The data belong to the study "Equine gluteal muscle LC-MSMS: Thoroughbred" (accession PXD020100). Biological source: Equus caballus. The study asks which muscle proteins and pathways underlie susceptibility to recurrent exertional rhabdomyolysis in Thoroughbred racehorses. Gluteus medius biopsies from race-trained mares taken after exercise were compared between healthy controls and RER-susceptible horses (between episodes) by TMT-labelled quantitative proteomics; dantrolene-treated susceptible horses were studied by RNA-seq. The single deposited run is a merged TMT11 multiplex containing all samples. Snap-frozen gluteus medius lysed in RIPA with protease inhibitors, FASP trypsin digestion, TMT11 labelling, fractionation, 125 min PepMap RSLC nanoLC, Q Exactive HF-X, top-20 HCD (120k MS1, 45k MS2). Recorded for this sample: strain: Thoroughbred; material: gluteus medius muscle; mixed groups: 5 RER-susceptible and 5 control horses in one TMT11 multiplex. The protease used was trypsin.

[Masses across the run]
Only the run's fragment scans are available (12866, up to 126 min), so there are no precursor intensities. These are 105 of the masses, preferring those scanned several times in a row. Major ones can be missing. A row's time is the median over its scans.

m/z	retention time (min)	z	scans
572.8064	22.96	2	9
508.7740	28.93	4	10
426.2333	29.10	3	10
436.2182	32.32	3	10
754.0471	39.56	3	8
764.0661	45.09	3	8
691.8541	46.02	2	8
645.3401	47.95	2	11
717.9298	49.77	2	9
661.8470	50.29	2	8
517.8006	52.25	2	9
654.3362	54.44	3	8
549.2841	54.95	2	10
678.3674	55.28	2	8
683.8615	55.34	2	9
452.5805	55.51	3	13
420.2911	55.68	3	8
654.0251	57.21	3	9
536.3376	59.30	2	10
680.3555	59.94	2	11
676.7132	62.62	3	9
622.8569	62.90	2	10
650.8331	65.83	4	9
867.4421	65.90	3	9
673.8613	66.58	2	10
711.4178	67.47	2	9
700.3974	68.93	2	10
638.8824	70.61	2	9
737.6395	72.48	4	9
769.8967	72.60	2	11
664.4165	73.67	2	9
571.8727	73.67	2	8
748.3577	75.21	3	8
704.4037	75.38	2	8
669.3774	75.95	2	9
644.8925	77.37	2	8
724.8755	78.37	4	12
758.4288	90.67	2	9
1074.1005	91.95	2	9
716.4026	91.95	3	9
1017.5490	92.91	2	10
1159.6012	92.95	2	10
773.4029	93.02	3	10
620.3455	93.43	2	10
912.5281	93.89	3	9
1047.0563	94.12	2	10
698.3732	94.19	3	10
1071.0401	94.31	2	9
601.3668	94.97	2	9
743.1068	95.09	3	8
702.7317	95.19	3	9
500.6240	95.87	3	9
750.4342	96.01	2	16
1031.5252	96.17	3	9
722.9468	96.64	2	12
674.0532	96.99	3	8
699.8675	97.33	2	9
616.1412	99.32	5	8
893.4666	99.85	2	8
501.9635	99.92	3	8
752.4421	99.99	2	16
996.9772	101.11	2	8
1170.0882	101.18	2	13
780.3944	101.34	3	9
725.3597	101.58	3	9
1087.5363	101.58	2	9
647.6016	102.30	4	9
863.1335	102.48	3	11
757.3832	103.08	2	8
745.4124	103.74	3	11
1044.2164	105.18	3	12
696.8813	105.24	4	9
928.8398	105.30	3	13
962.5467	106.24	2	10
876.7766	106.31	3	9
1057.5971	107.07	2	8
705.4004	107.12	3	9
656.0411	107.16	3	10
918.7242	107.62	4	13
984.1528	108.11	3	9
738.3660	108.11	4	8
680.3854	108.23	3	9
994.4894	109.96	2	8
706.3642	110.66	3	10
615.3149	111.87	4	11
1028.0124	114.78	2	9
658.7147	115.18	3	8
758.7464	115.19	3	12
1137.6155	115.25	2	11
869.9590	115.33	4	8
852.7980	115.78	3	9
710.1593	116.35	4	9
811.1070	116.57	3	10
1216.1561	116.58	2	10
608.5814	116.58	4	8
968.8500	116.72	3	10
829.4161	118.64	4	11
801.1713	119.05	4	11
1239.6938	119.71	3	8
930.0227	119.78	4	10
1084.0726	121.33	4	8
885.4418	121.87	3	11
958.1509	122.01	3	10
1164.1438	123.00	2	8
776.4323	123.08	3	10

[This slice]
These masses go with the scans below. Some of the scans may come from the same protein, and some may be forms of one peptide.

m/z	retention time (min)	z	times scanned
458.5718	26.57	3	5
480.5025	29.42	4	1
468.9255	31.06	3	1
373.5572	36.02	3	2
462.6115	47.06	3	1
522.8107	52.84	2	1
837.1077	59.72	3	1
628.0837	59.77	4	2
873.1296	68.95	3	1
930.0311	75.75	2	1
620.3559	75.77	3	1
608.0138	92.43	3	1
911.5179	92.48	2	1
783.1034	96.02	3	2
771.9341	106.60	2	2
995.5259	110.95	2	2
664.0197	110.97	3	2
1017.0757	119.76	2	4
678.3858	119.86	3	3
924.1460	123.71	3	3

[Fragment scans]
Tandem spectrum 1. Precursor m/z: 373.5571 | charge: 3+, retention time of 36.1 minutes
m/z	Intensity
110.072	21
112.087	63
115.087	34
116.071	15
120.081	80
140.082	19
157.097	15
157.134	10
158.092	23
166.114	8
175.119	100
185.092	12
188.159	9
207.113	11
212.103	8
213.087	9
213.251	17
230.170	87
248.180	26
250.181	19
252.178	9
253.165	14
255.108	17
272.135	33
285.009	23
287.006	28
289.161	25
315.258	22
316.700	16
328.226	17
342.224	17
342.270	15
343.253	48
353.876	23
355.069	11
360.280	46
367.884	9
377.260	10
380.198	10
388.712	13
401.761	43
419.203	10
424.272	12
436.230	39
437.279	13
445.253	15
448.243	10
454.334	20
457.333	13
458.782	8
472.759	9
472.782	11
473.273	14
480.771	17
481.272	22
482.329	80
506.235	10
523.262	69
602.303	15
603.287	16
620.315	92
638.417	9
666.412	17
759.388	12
Peak labels: 112.087 R-NH3 immonium; 120.081 F immonium; 157.097 internal PS-CO; 158.092 y1-NH3; 175.119 y1; 185.092 internal PS; 230.170 whole tag; 250.181 b2++; 272.135 y2-NH3; 289.161 y2; 315.258 a1; 342.224 b4++; 343.253 b1; 367.884 precursor-NH3+++; 380.198 y6-NH3++; 388.712 y6++; 419.203 y3-NH3; 436.230 y3; 472.782 b6++; 482.329 b2-NH3; 506.235 y4-NH3; 523.262 y4; 602.303 y5-H2O; 603.287 y5-NH3; 620.315 y5; 666.412 b4-NH3; 759.388 y6-NH3
Likeliest peptide: (tmt)-LRPSFNR (99%)
From: Myozenin 3 (MYOZ3, F7CA91)

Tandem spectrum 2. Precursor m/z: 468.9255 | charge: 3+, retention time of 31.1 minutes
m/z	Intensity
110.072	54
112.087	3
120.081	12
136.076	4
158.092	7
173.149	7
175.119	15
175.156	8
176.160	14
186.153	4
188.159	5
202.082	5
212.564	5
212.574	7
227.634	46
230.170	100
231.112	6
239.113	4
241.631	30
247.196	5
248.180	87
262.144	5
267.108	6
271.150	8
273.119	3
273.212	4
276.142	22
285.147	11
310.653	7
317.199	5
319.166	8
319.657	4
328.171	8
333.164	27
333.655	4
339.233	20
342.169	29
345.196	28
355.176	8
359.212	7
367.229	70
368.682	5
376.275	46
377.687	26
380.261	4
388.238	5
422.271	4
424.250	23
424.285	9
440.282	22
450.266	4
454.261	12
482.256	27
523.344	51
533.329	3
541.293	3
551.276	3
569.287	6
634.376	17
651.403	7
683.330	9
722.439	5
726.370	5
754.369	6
Peak labels: 110.072 H immonium; 120.081 F immonium; 202.082 internal SN; 230.170 whole tag; 241.631 b2++; 273.119 internal SNA; 276.142 b3-H2O++; 285.147 b3++; 317.199 a1; 333.164 b4-H2O++; 333.655 b4-NH3++; 342.169 b4++; 345.196 b1; 368.682 b5-H2O++; 376.275 y1; 377.687 b5++; 454.261 a2; 482.256 b2; 523.344 y2; 541.293 a3; 551.276 b3-H2O; 569.287 b3; 634.376 y3-NH3; 651.403 y3; 683.330 b4; 722.439 y4; 726.370 a5; 754.369 b5
Likeliest peptide: (tmt)-DHSNAQFK(tmt) (99%)
From: NADH dehydrogenase [ubiquinone] iron-sulfur protein 3, mitochondrial (NDUFS3, A0A5F5PRK6)

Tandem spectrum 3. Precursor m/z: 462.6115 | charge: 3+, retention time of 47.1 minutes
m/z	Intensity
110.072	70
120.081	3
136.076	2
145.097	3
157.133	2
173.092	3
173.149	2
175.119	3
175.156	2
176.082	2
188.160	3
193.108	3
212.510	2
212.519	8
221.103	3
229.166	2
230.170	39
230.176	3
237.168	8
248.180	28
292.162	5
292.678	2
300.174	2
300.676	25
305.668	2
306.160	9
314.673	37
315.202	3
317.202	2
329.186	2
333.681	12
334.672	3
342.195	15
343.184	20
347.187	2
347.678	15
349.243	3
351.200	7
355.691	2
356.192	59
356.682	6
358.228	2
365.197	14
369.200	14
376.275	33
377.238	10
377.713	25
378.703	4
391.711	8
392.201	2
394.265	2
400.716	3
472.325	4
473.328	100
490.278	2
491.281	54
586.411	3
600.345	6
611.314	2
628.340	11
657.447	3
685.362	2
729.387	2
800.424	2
Peak labels: 110.072 H immonium; 120.081 F immonium; 145.097 internal TA-CO; 173.092 internal TA; 230.170 whole tag; 237.168 y2++; 305.668 b3-H2O++; 306.160 b3-NH3++; 314.673 b3++; 349.243 a1; 356.192 b4-H2O++; 356.682 b4-NH3++; 365.197 b4++; 376.275 y1; 377.238 b1; 391.711 b5-H2O++; 392.201 b5-NH3++; 400.716 b5++; 473.328 y2; 491.281 b2; 586.411 y3; 600.345 a3; 611.314 b3-NH3; 628.340 b3; 657.447 y4; 729.387 b4; 800.424 b5
Likeliest peptide: (tmt)-FNHTAIPK(tmt) (99%)
From: Myozenin 3 (MYOZ3, F7CA91)

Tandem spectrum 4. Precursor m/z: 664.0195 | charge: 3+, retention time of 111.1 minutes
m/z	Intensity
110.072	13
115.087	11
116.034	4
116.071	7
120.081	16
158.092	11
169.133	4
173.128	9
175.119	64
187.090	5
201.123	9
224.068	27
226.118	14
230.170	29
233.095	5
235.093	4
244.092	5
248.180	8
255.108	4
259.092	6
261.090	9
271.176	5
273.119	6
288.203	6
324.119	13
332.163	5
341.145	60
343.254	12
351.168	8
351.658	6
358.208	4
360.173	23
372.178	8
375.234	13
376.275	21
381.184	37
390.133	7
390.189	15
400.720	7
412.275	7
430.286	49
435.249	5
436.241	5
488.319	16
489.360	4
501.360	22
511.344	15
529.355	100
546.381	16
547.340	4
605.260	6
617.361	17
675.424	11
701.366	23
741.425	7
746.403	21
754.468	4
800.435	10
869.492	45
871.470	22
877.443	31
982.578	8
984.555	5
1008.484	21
Peak labels: 158.092 y1-NH3; 173.128 internal LS-CO; 175.119 y1; 201.123 internal LS; 226.118 internal PQ; 230.170 whole tag; 233.095 internal ME-CO; 244.092 internal QD; 259.092 internal EE; 261.090 internal ME; 271.176 y2-NH3; 288.203 y2; 341.145 internal PQD; 343.254 b1; 358.208 y3-NH3; 372.178 internal EEL; 375.234 y3; 390.133 internal MEE; 412.275 b2-H2O; 430.286 b2; 488.319 y4; 501.360 a3; 511.344 b3-H2O; 529.355 b3; 617.361 y5; 746.403 y6; 754.468 b5; 869.492 b6; 877.443 y7; 982.578 b7; 1008.484 y8
Likeliest peptide: (tmt)-LSVPQDLMMEELSLR (99%)
From: Myozenin 3 (MYOZ3, F7CA91)

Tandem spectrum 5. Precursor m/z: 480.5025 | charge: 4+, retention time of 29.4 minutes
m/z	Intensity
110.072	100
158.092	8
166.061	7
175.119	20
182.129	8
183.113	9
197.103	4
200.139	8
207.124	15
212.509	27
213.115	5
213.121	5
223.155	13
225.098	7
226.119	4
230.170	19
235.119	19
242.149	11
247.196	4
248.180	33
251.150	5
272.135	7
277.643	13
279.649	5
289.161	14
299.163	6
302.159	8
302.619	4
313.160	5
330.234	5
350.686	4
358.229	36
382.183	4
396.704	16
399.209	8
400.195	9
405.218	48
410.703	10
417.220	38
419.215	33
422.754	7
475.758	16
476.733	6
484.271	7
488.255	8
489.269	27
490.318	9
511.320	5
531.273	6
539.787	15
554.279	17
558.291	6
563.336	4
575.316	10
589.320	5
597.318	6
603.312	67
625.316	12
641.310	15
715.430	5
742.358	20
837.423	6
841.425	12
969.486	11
Peak labels: 110.072 H immonium; 158.092 y1-NH3; 175.119 y1; 197.103 internal SH-CO; 207.124 internal PH-CO; 223.155 internal HI-CO; 225.098 internal SH; 230.170 whole tag; 235.119 internal PH; 242.149 internal IQ; 251.150 internal HI; 272.135 y2-NH3; 277.643 y4++; 289.161 y2; 330.234 a1; 358.229 b1; 399.209 y3-H2O; 400.195 y3-NH3; 410.703 b5-NH3++; 417.220 y3; 419.215 b5++; 475.758 b6++; 476.733 y8-NH3++; 489.269 b2; 531.273 b7-NH3++; 539.787 b7++; 554.279 y4; 575.316 a3; 589.320 b8++; 603.312 b3; 641.310 y5; 742.358 y6; 837.423 b5; 841.425 y7; 969.486 y8
Likeliest peptide: (tmt)-QMNPHIQVTSHQNR (99%)
From: Ubiquitin-like modifier-activating enzyme 1 (UBA1, A0A9L0SGW6)

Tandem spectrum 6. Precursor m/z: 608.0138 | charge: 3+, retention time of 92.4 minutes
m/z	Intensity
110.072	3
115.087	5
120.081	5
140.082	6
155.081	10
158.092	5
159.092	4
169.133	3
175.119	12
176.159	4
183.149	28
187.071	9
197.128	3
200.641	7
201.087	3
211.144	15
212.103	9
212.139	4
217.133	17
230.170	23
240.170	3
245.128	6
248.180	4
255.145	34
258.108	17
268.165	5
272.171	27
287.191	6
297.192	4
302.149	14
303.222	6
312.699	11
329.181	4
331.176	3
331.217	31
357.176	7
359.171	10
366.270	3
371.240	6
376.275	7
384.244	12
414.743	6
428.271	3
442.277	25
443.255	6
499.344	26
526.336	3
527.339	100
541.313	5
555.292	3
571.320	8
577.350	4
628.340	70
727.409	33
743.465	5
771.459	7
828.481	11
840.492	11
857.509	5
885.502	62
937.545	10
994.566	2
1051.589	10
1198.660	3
Peak labels: 120.081 F immonium; 155.081 internal GP; 158.092 y1-NH3; 169.133 internal PV-CO; 175.119 y1; 183.149 internal PL-CO; 187.071 internal GE; 197.128 internal PV; 201.087 internal EA; 211.144 internal PL; 212.103 internal GGP; 217.133 internal PF-CO; 230.170 whole tag; 245.128 internal PF; 255.145 y2-NH3; 258.108 internal GEA; 268.165 internal GPL; 272.171 y2; 302.149 internal PFG; 303.222 a1; 331.217 b1; 357.176 internal VGEA; 359.171 internal PFGG; 371.240 y3; 428.271 b2; 442.277 y4; 499.344 a3; 527.339 b3; 555.292 internal PVPFGG; 571.320 y5; 628.340 y6; 727.409 y7; 743.465 a5; 771.459 b5; 828.481 b6; 840.492 y8; 857.509 a7; 885.502 b7; 937.545 y9; 994.566 y10; 1051.589 y11; 1198.660 y12
Likeliest peptide: (tmt)-TPVPFGGPLVGEAVPR (99%)
From: Myozenin 3 (MYOZ3, F7CA91)

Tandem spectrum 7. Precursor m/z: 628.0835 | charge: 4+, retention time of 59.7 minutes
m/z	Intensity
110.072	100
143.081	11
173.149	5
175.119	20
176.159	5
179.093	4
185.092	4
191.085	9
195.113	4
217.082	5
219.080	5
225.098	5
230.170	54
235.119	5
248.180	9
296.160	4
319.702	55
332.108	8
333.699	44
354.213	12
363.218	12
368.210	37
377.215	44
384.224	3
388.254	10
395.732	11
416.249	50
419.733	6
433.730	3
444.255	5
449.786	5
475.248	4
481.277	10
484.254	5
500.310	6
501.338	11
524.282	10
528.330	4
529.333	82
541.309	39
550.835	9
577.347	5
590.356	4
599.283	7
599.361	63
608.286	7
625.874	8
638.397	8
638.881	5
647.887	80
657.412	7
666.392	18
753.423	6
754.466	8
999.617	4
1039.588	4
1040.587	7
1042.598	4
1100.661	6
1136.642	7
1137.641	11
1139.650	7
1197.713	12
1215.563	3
Peak labels: 110.072 H immonium; 175.119 y1; 191.085 internal SM-CO; 195.113 internal PP; 217.082 internal TD; 219.080 internal SM; 225.098 internal HS; 230.170 whole tag; 296.160 internal PPT; 332.108 internal TDD; 333.699 b3++; 368.210 b4-H2O++; 377.215 b4++; 388.254 a1; 416.249 b1; 433.730 b5-H2O++; 444.255 y4; 449.786 y6++; 484.254 b6-H2O++; 500.310 y7++; 501.338 a2; 524.282 y5-NH3; 529.333 b2; 541.309 y5; 550.835 y8++; 590.356 y9-H2O++; 599.283 b8-H2O++; 599.361 y9++; 608.286 b8++; 638.397 a3; 638.881 y10-H2O++; 647.887 y10++; 657.412 internal PTTK(tmt); 666.392 b3; 753.423 b4; 754.466 internal PPTTK(tmt); 999.617 y7; 1100.661 y8; 1197.713 y9; 1215.563 b8
Likeliest peptide: (tmt)-WLHSMTDDPPTTK(tmt)PPTAR (99%)
From: NADH dehydrogenase [ubiquinone] 1 alpha subcomplex subunit 12 (NDUFA12, F6UTA5)

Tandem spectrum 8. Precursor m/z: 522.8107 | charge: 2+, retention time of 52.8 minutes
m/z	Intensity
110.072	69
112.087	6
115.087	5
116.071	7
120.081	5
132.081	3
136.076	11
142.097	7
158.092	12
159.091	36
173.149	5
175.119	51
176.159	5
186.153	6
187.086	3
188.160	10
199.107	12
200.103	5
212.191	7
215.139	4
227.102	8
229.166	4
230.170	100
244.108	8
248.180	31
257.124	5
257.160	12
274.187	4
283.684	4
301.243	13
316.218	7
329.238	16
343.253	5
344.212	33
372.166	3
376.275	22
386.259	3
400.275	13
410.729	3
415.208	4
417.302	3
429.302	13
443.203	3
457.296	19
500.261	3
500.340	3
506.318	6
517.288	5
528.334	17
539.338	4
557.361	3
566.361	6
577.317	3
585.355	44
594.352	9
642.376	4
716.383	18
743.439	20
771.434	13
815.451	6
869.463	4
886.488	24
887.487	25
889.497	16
Peak labels: 112.087 R-NH3 immonium; 158.092 y1-NH3; 159.091 W immonium; 175.119 y1; 230.170 whole tag; 257.124 internal AQG; 257.160 y2-NH3; 274.187 y2; 301.243 a1; 329.238 b1; 372.166 internal QGW; 400.275 b2; 443.203 internal AQGW; 500.261 y4-NH3; 500.340 a3; 517.288 y4; 528.334 b3; 557.361 a4; 585.355 b4; 716.383 y6; 743.439 a5; 771.434 b5
Likeliest peptide: (tmt)-VAQGWVR (99%)
From: Myozenin 3 (MYOZ3, F7CA91)

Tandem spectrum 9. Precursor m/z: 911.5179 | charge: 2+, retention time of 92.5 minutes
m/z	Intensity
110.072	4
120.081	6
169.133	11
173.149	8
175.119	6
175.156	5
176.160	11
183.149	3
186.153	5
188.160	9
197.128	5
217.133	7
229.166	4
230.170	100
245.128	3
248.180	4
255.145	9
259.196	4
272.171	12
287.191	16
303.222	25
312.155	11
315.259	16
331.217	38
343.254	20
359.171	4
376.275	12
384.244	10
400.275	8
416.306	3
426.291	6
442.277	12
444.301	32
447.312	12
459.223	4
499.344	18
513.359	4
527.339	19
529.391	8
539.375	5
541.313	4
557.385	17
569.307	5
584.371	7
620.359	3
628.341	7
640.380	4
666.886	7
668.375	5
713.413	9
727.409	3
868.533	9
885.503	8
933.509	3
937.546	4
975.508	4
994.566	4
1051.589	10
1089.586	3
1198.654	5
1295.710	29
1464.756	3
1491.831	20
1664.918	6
The same neutral mass as scan 6, at another charge and at about the same time. Shared peaks include that scan's y2, y4, y6, y7, y9, y10, y11 and y12.
Peak labels: 120.081 F immonium; 175.119 y1; 230.170 whole tag; 255.145 y2-NH3; 272.171 y2; 303.222 a1; 331.217 b1; 359.171 internal PFGG; 400.275 a2; 442.277 y4; 499.344 a3; 527.339 b3; 569.307 internal PFGGPL; 628.341 y6; 727.409 y7; 885.503 b7; 937.546 y9; 994.566 y10; 1051.589 y11; 1198.654 y12; 1295.710 y13; 1491.831 y15
Likeliest peptide: (tmt)-TPVPFGGPLVGEAVPR (99%)
From: Myozenin 3 (MYOZ3, F7CA91)
Looks chimeric with: (tmt)-ITLPVDFVTADK(tmt)FDEHAK(tmt), 3+, precursor 911.84. Ions: 376.275 y1; 444.301 b2; 447.312 y2; 557.385 b3; 584.371 y3; 713.413 y4; 868.533 b6; 975.508 y6

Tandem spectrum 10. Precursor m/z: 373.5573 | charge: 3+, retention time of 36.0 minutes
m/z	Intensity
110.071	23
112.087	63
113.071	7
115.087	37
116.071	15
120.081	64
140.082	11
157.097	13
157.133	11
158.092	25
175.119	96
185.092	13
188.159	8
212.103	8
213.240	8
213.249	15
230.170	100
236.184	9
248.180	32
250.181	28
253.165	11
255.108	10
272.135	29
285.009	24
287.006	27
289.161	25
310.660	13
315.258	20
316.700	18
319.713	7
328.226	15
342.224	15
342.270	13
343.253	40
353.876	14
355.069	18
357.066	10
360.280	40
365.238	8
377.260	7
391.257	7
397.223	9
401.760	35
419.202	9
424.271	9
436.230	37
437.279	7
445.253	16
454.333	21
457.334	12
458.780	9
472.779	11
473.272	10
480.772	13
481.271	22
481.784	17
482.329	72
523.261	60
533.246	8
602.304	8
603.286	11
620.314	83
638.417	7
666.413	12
The same precursor as scan 1 and at about the same time. The peaks in common include scan 1's b2++, b4++, b6++, y1, y2, y3, y4 and y5.
Peak labels: 112.087 R-NH3 immonium; 120.081 F immonium; 157.097 internal PS-CO; 158.092 y1-NH3; 175.119 y1; 185.092 internal PS; 230.170 whole tag; 250.181 b2++; 272.135 y2-NH3; 289.161 y2; 310.660 y5++; 315.258 a1; 342.224 b4++; 343.253 b1; 419.202 y3-NH3; 436.230 y3; 472.779 b6++; 482.329 b2-NH3; 523.261 y4; 602.304 y5-H2O; 603.286 y5-NH3; 620.314 y5; 666.413 b4-NH3
Likeliest peptide: (tmt)-LRPSFNR (99%)
From: Myozenin 3 (MYOZ3, F7CA91)

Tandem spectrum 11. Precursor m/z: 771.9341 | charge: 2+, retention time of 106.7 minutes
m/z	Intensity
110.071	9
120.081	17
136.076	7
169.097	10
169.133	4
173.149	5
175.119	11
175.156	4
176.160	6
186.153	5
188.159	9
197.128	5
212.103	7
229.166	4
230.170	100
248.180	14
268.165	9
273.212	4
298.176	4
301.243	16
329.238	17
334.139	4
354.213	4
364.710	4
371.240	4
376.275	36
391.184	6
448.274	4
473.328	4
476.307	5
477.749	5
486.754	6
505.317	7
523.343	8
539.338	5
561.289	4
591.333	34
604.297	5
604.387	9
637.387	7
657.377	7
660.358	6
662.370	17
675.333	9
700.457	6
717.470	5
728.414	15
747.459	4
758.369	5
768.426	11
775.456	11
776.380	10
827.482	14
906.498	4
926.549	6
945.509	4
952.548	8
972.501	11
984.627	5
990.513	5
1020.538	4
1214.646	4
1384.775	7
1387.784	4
Peak labels: 120.081 F immonium; 230.170 whole tag; 301.243 a1; 329.238 b1; 334.139 internal FDA; 376.275 y1; 476.307 b2; 523.343 y2; 591.333 b3; 637.387 y3; 662.370 b4; 747.459 a5; 768.426 y4; 775.456 b5; 906.498 b6; 952.548 y6; 1020.538 b7; 1214.646 y8
Likeliest peptide: (tmt)-VFDAIMNFK(tmt) (99%)
From: Elongation factor 2 (EEF2, F6UUS3)
Looks chimeric with: (tmt)-ENMATLTVLEPAVIVEK(tmt), 3+, precursor 772.44. Ions: 505.317 y2; 604.297 b3; 604.387 y3; 675.333 b4; 717.470 y4; 776.380 b5; 984.627 y7; 990.513 b7

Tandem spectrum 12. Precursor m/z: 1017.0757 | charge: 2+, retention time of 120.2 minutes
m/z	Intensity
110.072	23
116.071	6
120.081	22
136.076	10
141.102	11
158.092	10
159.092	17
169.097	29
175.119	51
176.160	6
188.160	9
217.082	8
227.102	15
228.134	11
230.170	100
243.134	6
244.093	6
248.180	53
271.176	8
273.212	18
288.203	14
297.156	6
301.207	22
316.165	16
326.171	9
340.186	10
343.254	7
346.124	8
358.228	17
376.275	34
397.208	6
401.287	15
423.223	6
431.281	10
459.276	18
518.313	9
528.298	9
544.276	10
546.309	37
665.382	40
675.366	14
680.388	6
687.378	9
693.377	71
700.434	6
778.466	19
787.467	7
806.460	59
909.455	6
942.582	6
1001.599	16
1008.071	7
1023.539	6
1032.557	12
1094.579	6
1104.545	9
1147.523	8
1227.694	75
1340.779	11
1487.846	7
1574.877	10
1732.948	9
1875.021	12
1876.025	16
Peak labels: 120.081 F immonium; 158.092 y1-NH3; 175.119 y1; 227.102 internal PE; 230.170 whole tag; 243.134 internal EL; 271.176 y2-NH3; 273.212 a1; 288.203 y2; 301.207 b1; 340.186 internal IPE; 358.228 b2; 401.287 y3; 431.281 a3; 459.276 b3; 518.313 a4; 528.298 b4-H2O; 546.309 b4; 665.382 a5; 675.366 b5-H2O; 693.377 b5; 700.434 y6; 778.466 a6; 787.467 y7; 806.460 b6; 1001.599 y9; 1008.071 precursor-H2O++; 1032.557 b8; 1227.694 y11; 1340.779 y12; 1487.846 y13; 1574.877 y14; 1732.948 y16
Likeliest peptide: (tmt)-AGTSFIPELTSGLELLR (99%)
From: Myozenin 3 (MYOZ3, F7CA91)

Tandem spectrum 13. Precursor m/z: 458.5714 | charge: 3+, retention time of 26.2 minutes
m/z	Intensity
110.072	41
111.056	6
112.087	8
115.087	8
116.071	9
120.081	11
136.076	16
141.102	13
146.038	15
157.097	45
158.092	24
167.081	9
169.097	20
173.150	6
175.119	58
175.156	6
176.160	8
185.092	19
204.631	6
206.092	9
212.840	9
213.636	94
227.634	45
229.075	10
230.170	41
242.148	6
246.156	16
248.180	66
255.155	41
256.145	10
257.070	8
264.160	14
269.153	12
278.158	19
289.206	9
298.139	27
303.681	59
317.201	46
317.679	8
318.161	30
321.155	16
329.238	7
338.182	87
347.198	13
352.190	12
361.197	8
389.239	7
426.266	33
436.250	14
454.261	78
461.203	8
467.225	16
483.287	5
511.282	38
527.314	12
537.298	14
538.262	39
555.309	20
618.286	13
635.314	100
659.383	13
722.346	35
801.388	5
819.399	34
Peak labels: 110.072 H immonium; 112.087 R-NH3 immonium; 136.076 Y immonium; 141.102 internal PA-CO; 157.097 internal PS-CO; 158.092 y1-NH3; 167.081 internal PS-H2O; 169.097 internal PA; 175.119 y1; 185.092 internal PS; 227.634 b2++; 230.170 whole tag; 269.153 b3-H2O++; 278.158 b3++; 289.206 a1; 298.139 internal PAE; 317.201 b1; 317.679 b4-H2O++; 318.161 y5++; 321.155 y2-NH3; 338.182 y2; 361.197 b5-H2O++; 426.266 a2; 436.250 b2-H2O; 454.261 b2; 461.203 internal PAEY; 467.225 y3; 527.314 a3; 537.298 b3-H2O; 538.262 y4; 555.309 b3; 618.286 y5-NH3; 635.314 y5; 722.346 y6; 801.388 y7-H2O; 819.399 y7
Likeliest peptide: (tmt)-SHTPSPAEYR (99%)
From: Myozenin 3 (MYOZ3, F7CA91)

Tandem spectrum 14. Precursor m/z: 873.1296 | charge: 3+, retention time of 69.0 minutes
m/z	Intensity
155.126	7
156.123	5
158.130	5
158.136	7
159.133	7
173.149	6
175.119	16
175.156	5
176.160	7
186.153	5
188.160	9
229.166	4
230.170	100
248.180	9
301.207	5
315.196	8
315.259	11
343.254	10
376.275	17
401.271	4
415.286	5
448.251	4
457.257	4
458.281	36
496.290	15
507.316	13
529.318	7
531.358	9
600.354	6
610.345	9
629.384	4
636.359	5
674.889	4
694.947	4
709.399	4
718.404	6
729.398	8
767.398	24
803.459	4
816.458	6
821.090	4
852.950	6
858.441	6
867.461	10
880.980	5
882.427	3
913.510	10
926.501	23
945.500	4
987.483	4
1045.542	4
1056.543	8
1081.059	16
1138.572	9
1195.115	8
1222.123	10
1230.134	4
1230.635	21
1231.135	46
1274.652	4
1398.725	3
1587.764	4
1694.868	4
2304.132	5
Peak labels: 175.119 y1; 230.170 whole tag; 301.207 b1; 448.251 y4; 457.257 b6++; 496.290 y7++; 610.345 y9++; 852.950 y14++; 867.461 precursor-NH3+++; 913.510 b6; 1081.059 y18++; 1398.725 b11
Likeliest peptide: (tmt)-ARPFPDGLAEDIDK(tmt)GEVSSR (90%)
From: Elongation factor 2 (EEF2, F6UUS3)

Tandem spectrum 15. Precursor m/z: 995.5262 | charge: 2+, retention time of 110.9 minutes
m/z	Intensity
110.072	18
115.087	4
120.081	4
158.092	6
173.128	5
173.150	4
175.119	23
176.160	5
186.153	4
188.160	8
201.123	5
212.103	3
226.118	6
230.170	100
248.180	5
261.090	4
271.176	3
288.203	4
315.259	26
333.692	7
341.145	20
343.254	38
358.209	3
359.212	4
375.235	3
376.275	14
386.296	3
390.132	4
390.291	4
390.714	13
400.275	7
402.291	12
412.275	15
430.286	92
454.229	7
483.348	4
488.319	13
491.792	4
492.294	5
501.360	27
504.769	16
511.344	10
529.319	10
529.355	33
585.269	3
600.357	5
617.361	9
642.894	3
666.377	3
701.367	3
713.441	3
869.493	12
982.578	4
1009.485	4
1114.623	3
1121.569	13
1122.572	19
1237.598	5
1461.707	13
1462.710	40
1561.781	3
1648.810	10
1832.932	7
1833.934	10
The same neutral mass as scan 4, at another charge and at about the same time. Shared peaks include scan 4's b3, b6, b7, y1, y2, y3, y4 and y5.
Peak labels: 158.092 y1-NH3; 173.128 internal LS-CO; 175.119 y1; 201.123 internal LS; 226.118 internal PQ; 230.170 whole tag; 261.090 internal ME; 271.176 y2-NH3; 288.203 y2; 315.259 a1; 341.145 internal PQD; 343.254 b1; 358.209 y3-NH3; 375.235 y3; 390.132 internal MEE; 402.291 a2; 412.275 b2-H2O; 430.286 b2; 454.229 internal PQDL; 488.319 y4; 501.360 a3; 511.344 b3-H2O; 529.355 b3; 585.269 internal PQDLM; 617.361 y5; 869.493 b6; 982.578 b7; 1121.569 y9; 1461.707 y12
Likeliest peptide: (tmt)-LSVPQDLMMEELSLR (99%)
From: Myozenin 3 (MYOZ3, F7CA91)

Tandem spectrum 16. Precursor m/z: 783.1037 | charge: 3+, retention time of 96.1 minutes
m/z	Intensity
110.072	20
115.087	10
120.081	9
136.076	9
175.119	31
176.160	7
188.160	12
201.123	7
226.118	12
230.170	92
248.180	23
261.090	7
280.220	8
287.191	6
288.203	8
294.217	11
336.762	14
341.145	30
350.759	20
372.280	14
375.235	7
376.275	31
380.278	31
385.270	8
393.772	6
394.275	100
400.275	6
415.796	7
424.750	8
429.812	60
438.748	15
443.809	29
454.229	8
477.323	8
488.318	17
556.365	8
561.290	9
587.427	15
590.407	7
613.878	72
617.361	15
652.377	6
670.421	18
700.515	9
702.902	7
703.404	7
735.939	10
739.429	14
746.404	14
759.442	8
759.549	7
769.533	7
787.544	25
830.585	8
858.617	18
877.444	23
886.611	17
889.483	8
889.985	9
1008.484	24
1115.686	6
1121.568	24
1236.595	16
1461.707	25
Compared with scan 15, the neutral mass is about 357.25 Da heavier. Recurring here: that scan's y1, y2, y3, y4, y5, y9 and y12. Moved by the same mass: scan 15's b1 to 700.515 (b2 here), b2 to 787.544 (b3 here), b3 to 886.611 (b4 here).
Peak labels: 175.119 y1; 201.123 internal LS; 226.118 internal PQ; 230.170 whole tag; 261.090 internal ME; 288.203 y2; 294.217 b1++; 341.145 internal PQD; 350.759 b2++; 375.235 y3; 385.270 b3-H2O++; 394.275 b3++; 443.809 b4++; 454.229 internal PQDL; 488.318 y4; 556.365 b6++; 561.290 y9++; 587.427 b1; 613.878 b7++; 617.361 y5; 670.421 b8++; 700.515 b2; 735.939 b9++; 746.404 y6; 759.549 a3; 769.533 b3-H2O; 787.544 b3; 858.617 a4; 877.444 y7; 886.611 b4; 1008.484 y8; 1121.568 y9; 1236.595 y10; 1461.707 y12
Likeliest peptide: (tmt)-K(tmt)LSVPQDLMMEELSLR (99%)
From: Myozenin 3 (MYOZ3, F7CA91)

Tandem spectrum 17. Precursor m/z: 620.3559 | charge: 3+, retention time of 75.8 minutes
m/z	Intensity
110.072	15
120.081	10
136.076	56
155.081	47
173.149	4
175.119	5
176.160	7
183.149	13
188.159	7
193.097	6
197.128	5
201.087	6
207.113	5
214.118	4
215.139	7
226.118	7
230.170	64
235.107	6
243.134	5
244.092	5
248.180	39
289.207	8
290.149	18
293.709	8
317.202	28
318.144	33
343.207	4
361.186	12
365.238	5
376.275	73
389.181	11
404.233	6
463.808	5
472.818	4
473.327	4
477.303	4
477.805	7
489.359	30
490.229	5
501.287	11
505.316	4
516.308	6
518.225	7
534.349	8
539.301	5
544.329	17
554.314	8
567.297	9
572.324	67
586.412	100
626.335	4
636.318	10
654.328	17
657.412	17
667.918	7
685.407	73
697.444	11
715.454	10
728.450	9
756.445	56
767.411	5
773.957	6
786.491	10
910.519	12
Peak labels: 136.076 Y immonium; 155.081 internal PG; 201.087 internal AE; 207.113 internal YA-CO; 226.118 internal APG; 230.170 whole tag; 235.107 internal YA; 289.207 a1; 293.709 y3++; 317.202 b1; 318.144 internal PGY; 376.275 y1; 389.181 internal APGY; 489.359 y2; 501.287 b3; 518.225 internal PGYAE; 544.329 a4; 554.314 b4-H2O; 572.324 b4; 586.412 y3; 657.412 a5; 685.407 b5; 697.444 y4-H2O; 715.454 y4; 728.450 a6; 756.445 b6; 786.491 y5; 910.519 b8
Likeliest peptide: (tmt)-SPSALAPGYAEPLK(tmt) (99%)
From: Myozenin 3 (MYOZ3, F7CA91)

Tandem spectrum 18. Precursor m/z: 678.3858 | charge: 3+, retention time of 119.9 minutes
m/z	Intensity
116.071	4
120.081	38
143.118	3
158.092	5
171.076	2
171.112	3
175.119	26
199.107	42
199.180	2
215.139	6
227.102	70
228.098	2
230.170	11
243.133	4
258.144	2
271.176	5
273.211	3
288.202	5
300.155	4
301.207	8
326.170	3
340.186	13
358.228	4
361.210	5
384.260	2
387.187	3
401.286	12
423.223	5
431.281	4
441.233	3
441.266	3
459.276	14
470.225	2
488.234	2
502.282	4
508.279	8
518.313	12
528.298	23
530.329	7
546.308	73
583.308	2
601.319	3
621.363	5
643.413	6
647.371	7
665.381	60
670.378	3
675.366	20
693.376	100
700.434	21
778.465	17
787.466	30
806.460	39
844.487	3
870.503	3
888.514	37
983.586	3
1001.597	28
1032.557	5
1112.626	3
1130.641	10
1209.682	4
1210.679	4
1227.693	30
The same neutral mass as scan 12, at another charge and at about the same time. Shared peaks include scan 12's b8, y1, y2, y3, y6, y7, y9 and y11.
Peak labels: 120.081 F immonium; 143.118 internal GL-CO; 158.092 y1-NH3; 171.112 internal GL; 175.119 y1; 199.107 internal PE-CO; 215.139 internal LT; 227.102 internal PE; 230.170 whole tag; 243.133 internal EL; 258.144 internal SGL; 271.176 y2-NH3; 273.211 a1; 288.202 y2; 300.155 internal GLE; 301.207 b1; 340.186 internal IPE; 358.228 b2; 384.260 y3-NH3; 387.187 internal SGLE; 401.286 y3; 431.281 a3; 441.233 internal PELT; 441.266 b3-H2O; 459.276 b3; 518.313 a4; 528.298 b4-H2O; 530.329 y4; 546.308 b4; 643.413 y5; 665.381 a5; 675.366 b5-H2O; 693.376 b5; 700.434 y6; 778.465 a6; 787.466 y7; 806.460 b6; 870.503 y8-H2O; 888.514 y8; 983.586 y9-H2O; 1001.597 y9; 1032.557 b8; 1112.626 y10-H2O; 1130.641 y10; 1209.682 y11-H2O; 1210.679 y11-H2O isotope; 1227.693 y11
Likeliest peptide: (tmt)-AGTSFIPELTSGLELLR (99%)
From: Myozenin 3 (MYOZ3, F7CA91)

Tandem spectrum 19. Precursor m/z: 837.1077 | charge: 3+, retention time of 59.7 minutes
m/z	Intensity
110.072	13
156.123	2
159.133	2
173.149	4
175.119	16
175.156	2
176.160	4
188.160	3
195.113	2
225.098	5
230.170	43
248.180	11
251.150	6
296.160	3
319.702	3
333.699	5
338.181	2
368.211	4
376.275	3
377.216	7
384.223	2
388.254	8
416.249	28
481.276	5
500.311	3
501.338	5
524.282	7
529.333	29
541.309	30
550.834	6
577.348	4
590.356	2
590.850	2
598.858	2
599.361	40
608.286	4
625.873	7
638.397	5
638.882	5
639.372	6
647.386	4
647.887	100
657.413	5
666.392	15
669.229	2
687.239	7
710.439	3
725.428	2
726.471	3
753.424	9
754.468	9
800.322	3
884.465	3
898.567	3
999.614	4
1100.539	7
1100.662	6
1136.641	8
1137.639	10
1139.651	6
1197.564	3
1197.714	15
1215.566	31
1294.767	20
The same neutral mass as scan 7, at another charge and at about the same time. Shared peaks include scan 7's y5, y7, y7++, y8, y8++, y9, y9++ and y10++.
Peak labels: 110.072 H immonium; 175.119 y1; 195.113 internal PP; 225.098 internal HS; 230.170 whole tag; 251.150 internal LH; 296.160 internal PPT; 333.699 b3++; 338.181 internal LHS; 368.211 b4-H2O++; 377.216 b4++; 388.254 a1; 416.249 b1; 500.311 y7++; 501.338 a2; 524.282 y5-NH3; 529.333 b2; 541.309 y5; 550.834 y8++; 590.356 y9-H2O++; 590.850 y9-NH3++; 599.361 y9++; 608.286 b8++; 638.397 a3; 638.882 y10-H2O++; 639.372 y10-NH3++; 647.887 y10++; 657.413 internal PTTK(tmt); 666.392 b3; 725.428 a4; 753.424 b4; 754.468 internal PPTTK(tmt); 884.465 b5; 898.567 y6; 999.614 y7; 1100.539 b7; 1100.662 y8; 1197.564 b8-H2O; 1197.714 y9; 1215.566 b8; 1294.767 y10
Likeliest peptide: (tmt)-WLHSMTDDPPTTK(tmt)PPTAR (99%)
From: NADH dehydrogenase [ubiquinone] 1 alpha subcomplex subunit 12 (NDUFA12, F6UTA5)

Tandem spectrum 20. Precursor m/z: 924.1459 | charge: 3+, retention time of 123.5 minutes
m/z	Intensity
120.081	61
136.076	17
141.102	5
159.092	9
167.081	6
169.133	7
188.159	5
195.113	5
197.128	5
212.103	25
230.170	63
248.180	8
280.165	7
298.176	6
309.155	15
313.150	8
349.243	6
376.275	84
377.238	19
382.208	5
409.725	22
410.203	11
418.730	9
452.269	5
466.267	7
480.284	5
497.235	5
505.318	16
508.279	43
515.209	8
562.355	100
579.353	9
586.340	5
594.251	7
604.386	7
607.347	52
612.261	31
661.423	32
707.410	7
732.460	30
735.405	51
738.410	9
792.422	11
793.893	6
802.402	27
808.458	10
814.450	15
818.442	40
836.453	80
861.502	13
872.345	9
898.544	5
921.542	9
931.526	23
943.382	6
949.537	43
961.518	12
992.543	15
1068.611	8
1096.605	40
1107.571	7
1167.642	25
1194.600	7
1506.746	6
Peak labels: 120.081 F immonium; 159.092 W immonium; 195.113 internal PP; 212.103 internal PN; 230.170 whole tag; 309.155 internal PPN; 313.150 internal PNT; 349.243 a1; 376.275 y1; 377.238 b1; 410.203 internal PPNT; 480.284 a2; 497.235 internal PPNTS; 508.279 b2; 515.209 internal PNTSD; 562.355 y2; 579.353 a3; 607.347 b3; 612.261 internal PPNTSD; 661.423 y3; 707.410 a4; 732.460 y4; 735.405 b4; 793.893 y12-NH3++; 802.402 y12++; 808.458 a5; 818.442 b5-H2O; 836.453 b5; 861.502 y5; 921.542 a6; 931.526 b6-H2O; 949.537 b6; 992.543 y6; 1068.611 a7; 1096.605 b7; 1107.571 y7; 1167.642 b8; 1194.600 y8; 1506.746 y11
Likeliest peptide: (tmt)-FMVQTIFAPPNTSDMEAVWK(tmt) (99%)
From: Vesicle-associated membrane protein-associated protein A (VAPA, A0A3Q2H6V0)

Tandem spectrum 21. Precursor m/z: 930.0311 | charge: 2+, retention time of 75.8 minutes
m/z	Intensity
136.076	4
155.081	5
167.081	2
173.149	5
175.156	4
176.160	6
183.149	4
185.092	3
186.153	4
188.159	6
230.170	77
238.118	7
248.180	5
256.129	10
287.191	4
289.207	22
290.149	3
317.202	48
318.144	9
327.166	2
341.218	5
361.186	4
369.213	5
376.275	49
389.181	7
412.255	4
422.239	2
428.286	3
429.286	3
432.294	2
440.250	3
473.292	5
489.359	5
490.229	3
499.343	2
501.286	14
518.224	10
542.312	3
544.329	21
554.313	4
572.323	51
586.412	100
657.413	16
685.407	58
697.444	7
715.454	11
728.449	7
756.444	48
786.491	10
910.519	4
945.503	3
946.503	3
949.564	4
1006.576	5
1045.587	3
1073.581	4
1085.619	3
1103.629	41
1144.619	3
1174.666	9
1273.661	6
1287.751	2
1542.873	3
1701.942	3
The same neutral mass as scan 17, in a different charge state and at about the same time. Shared peaks include scan 17's b5, b6, b8, y1, y2, y3, y4 and y5.
Peak labels: 136.076 Y immonium; 155.081 internal PG; 167.081 internal PS-H2O; 185.092 internal PS; 230.170 whole tag; 238.118 internal PSA-H2O; 256.129 internal PSA; 289.207 a1; 317.202 b1; 318.144 internal PGY; 369.213 internal PSAL; 376.275 y1; 389.181 internal APGY; 440.250 internal PSALA; 473.292 a3; 489.359 y2; 501.286 b3; 518.224 internal PGYAE; 544.329 a4; 554.313 b4-H2O; 572.323 b4; 586.412 y3; 657.413 a5; 685.407 b5; 697.444 y4-H2O; 715.454 y4; 728.449 a6; 756.444 b6; 786.491 y5; 910.519 b8; 1006.576 y7; 1045.587 a9; 1073.581 b9; 1085.619 y8-H2O; 1103.629 y8; 1144.619 b10; 1174.666 y9; 1273.661 b11; 1287.751 y10; 1542.873 y13
Likeliest peptide: (tmt)-SPSALAPGYAEPLK(tmt) (99%)
From: Myozenin 3 (MYOZ3, F7CA91)

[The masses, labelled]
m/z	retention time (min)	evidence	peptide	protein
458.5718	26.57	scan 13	(tmt)-SHTPSPAEYR	MYOZ3
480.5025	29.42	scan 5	(tmt)-QMNPHIQVTSHQNR	UBA1
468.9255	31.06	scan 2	(tmt)-DHSNAQFK(tmt)	NDUFS3
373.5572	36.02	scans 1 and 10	(tmt)-LRPSFNR	MYOZ3
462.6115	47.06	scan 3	(tmt)-FNHTAIPK(tmt)	MYOZ3
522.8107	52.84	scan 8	(tmt)-VAQGWVR	MYOZ3
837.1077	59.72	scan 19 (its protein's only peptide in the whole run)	(tmt)-WLHSMTDDPPTTK(tmt)PPTAR	NDUFA12 (rests on one peptide)
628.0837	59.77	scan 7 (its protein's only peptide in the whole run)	(tmt)-WLHSMTDDPPTTK(tmt)PPTAR	NDUFA12 (rests on one peptide)
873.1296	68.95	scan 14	(tmt)-ARPFPDGLAEDIDK(tmt)GEVSSR	EEF2
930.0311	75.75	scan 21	(tmt)-SPSALAPGYAEPLK(tmt)	MYOZ3
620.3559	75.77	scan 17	(tmt)-SPSALAPGYAEPLK(tmt)	MYOZ3
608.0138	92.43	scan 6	(tmt)-TPVPFGGPLVGEAVPR	MYOZ3
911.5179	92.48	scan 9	(tmt)-TPVPFGGPLVGEAVPR	MYOZ3
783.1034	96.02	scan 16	(tmt)-K(tmt)LSVPQDLMMEELSLR	MYOZ3
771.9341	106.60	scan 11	(tmt)-VFDAIMNFK(tmt)	EEF2
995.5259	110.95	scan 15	(tmt)-LSVPQDLMMEELSLR	MYOZ3
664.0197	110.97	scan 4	(tmt)-LSVPQDLMMEELSLR	MYOZ3
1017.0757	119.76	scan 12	(tmt)-AGTSFIPELTSGLELLR	MYOZ3
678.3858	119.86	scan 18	(tmt)-AGTSFIPELTSGLELLR	MYOZ3
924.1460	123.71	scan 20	(tmt)-FMVQTIFAPPNTSDMEAVWK(tmt)	VAPA

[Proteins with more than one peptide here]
- Scans 1, 3, 4, 6, 8, 9, 10, 12, 13, 15, 16, 17, 18 and 21: 9 peptides of Myozenin 3 (MYOZ3, F7CA91). These scans cover residues 29-44, 159-172, 179-186, 207-216 and 221-267 of its 275 residues.
- Scans 11 and 14: 2 peptides of Elongation factor 2 (EEF2, F6UUS3). These scans cover residues 300-308 and 606-625 of its 886 residues.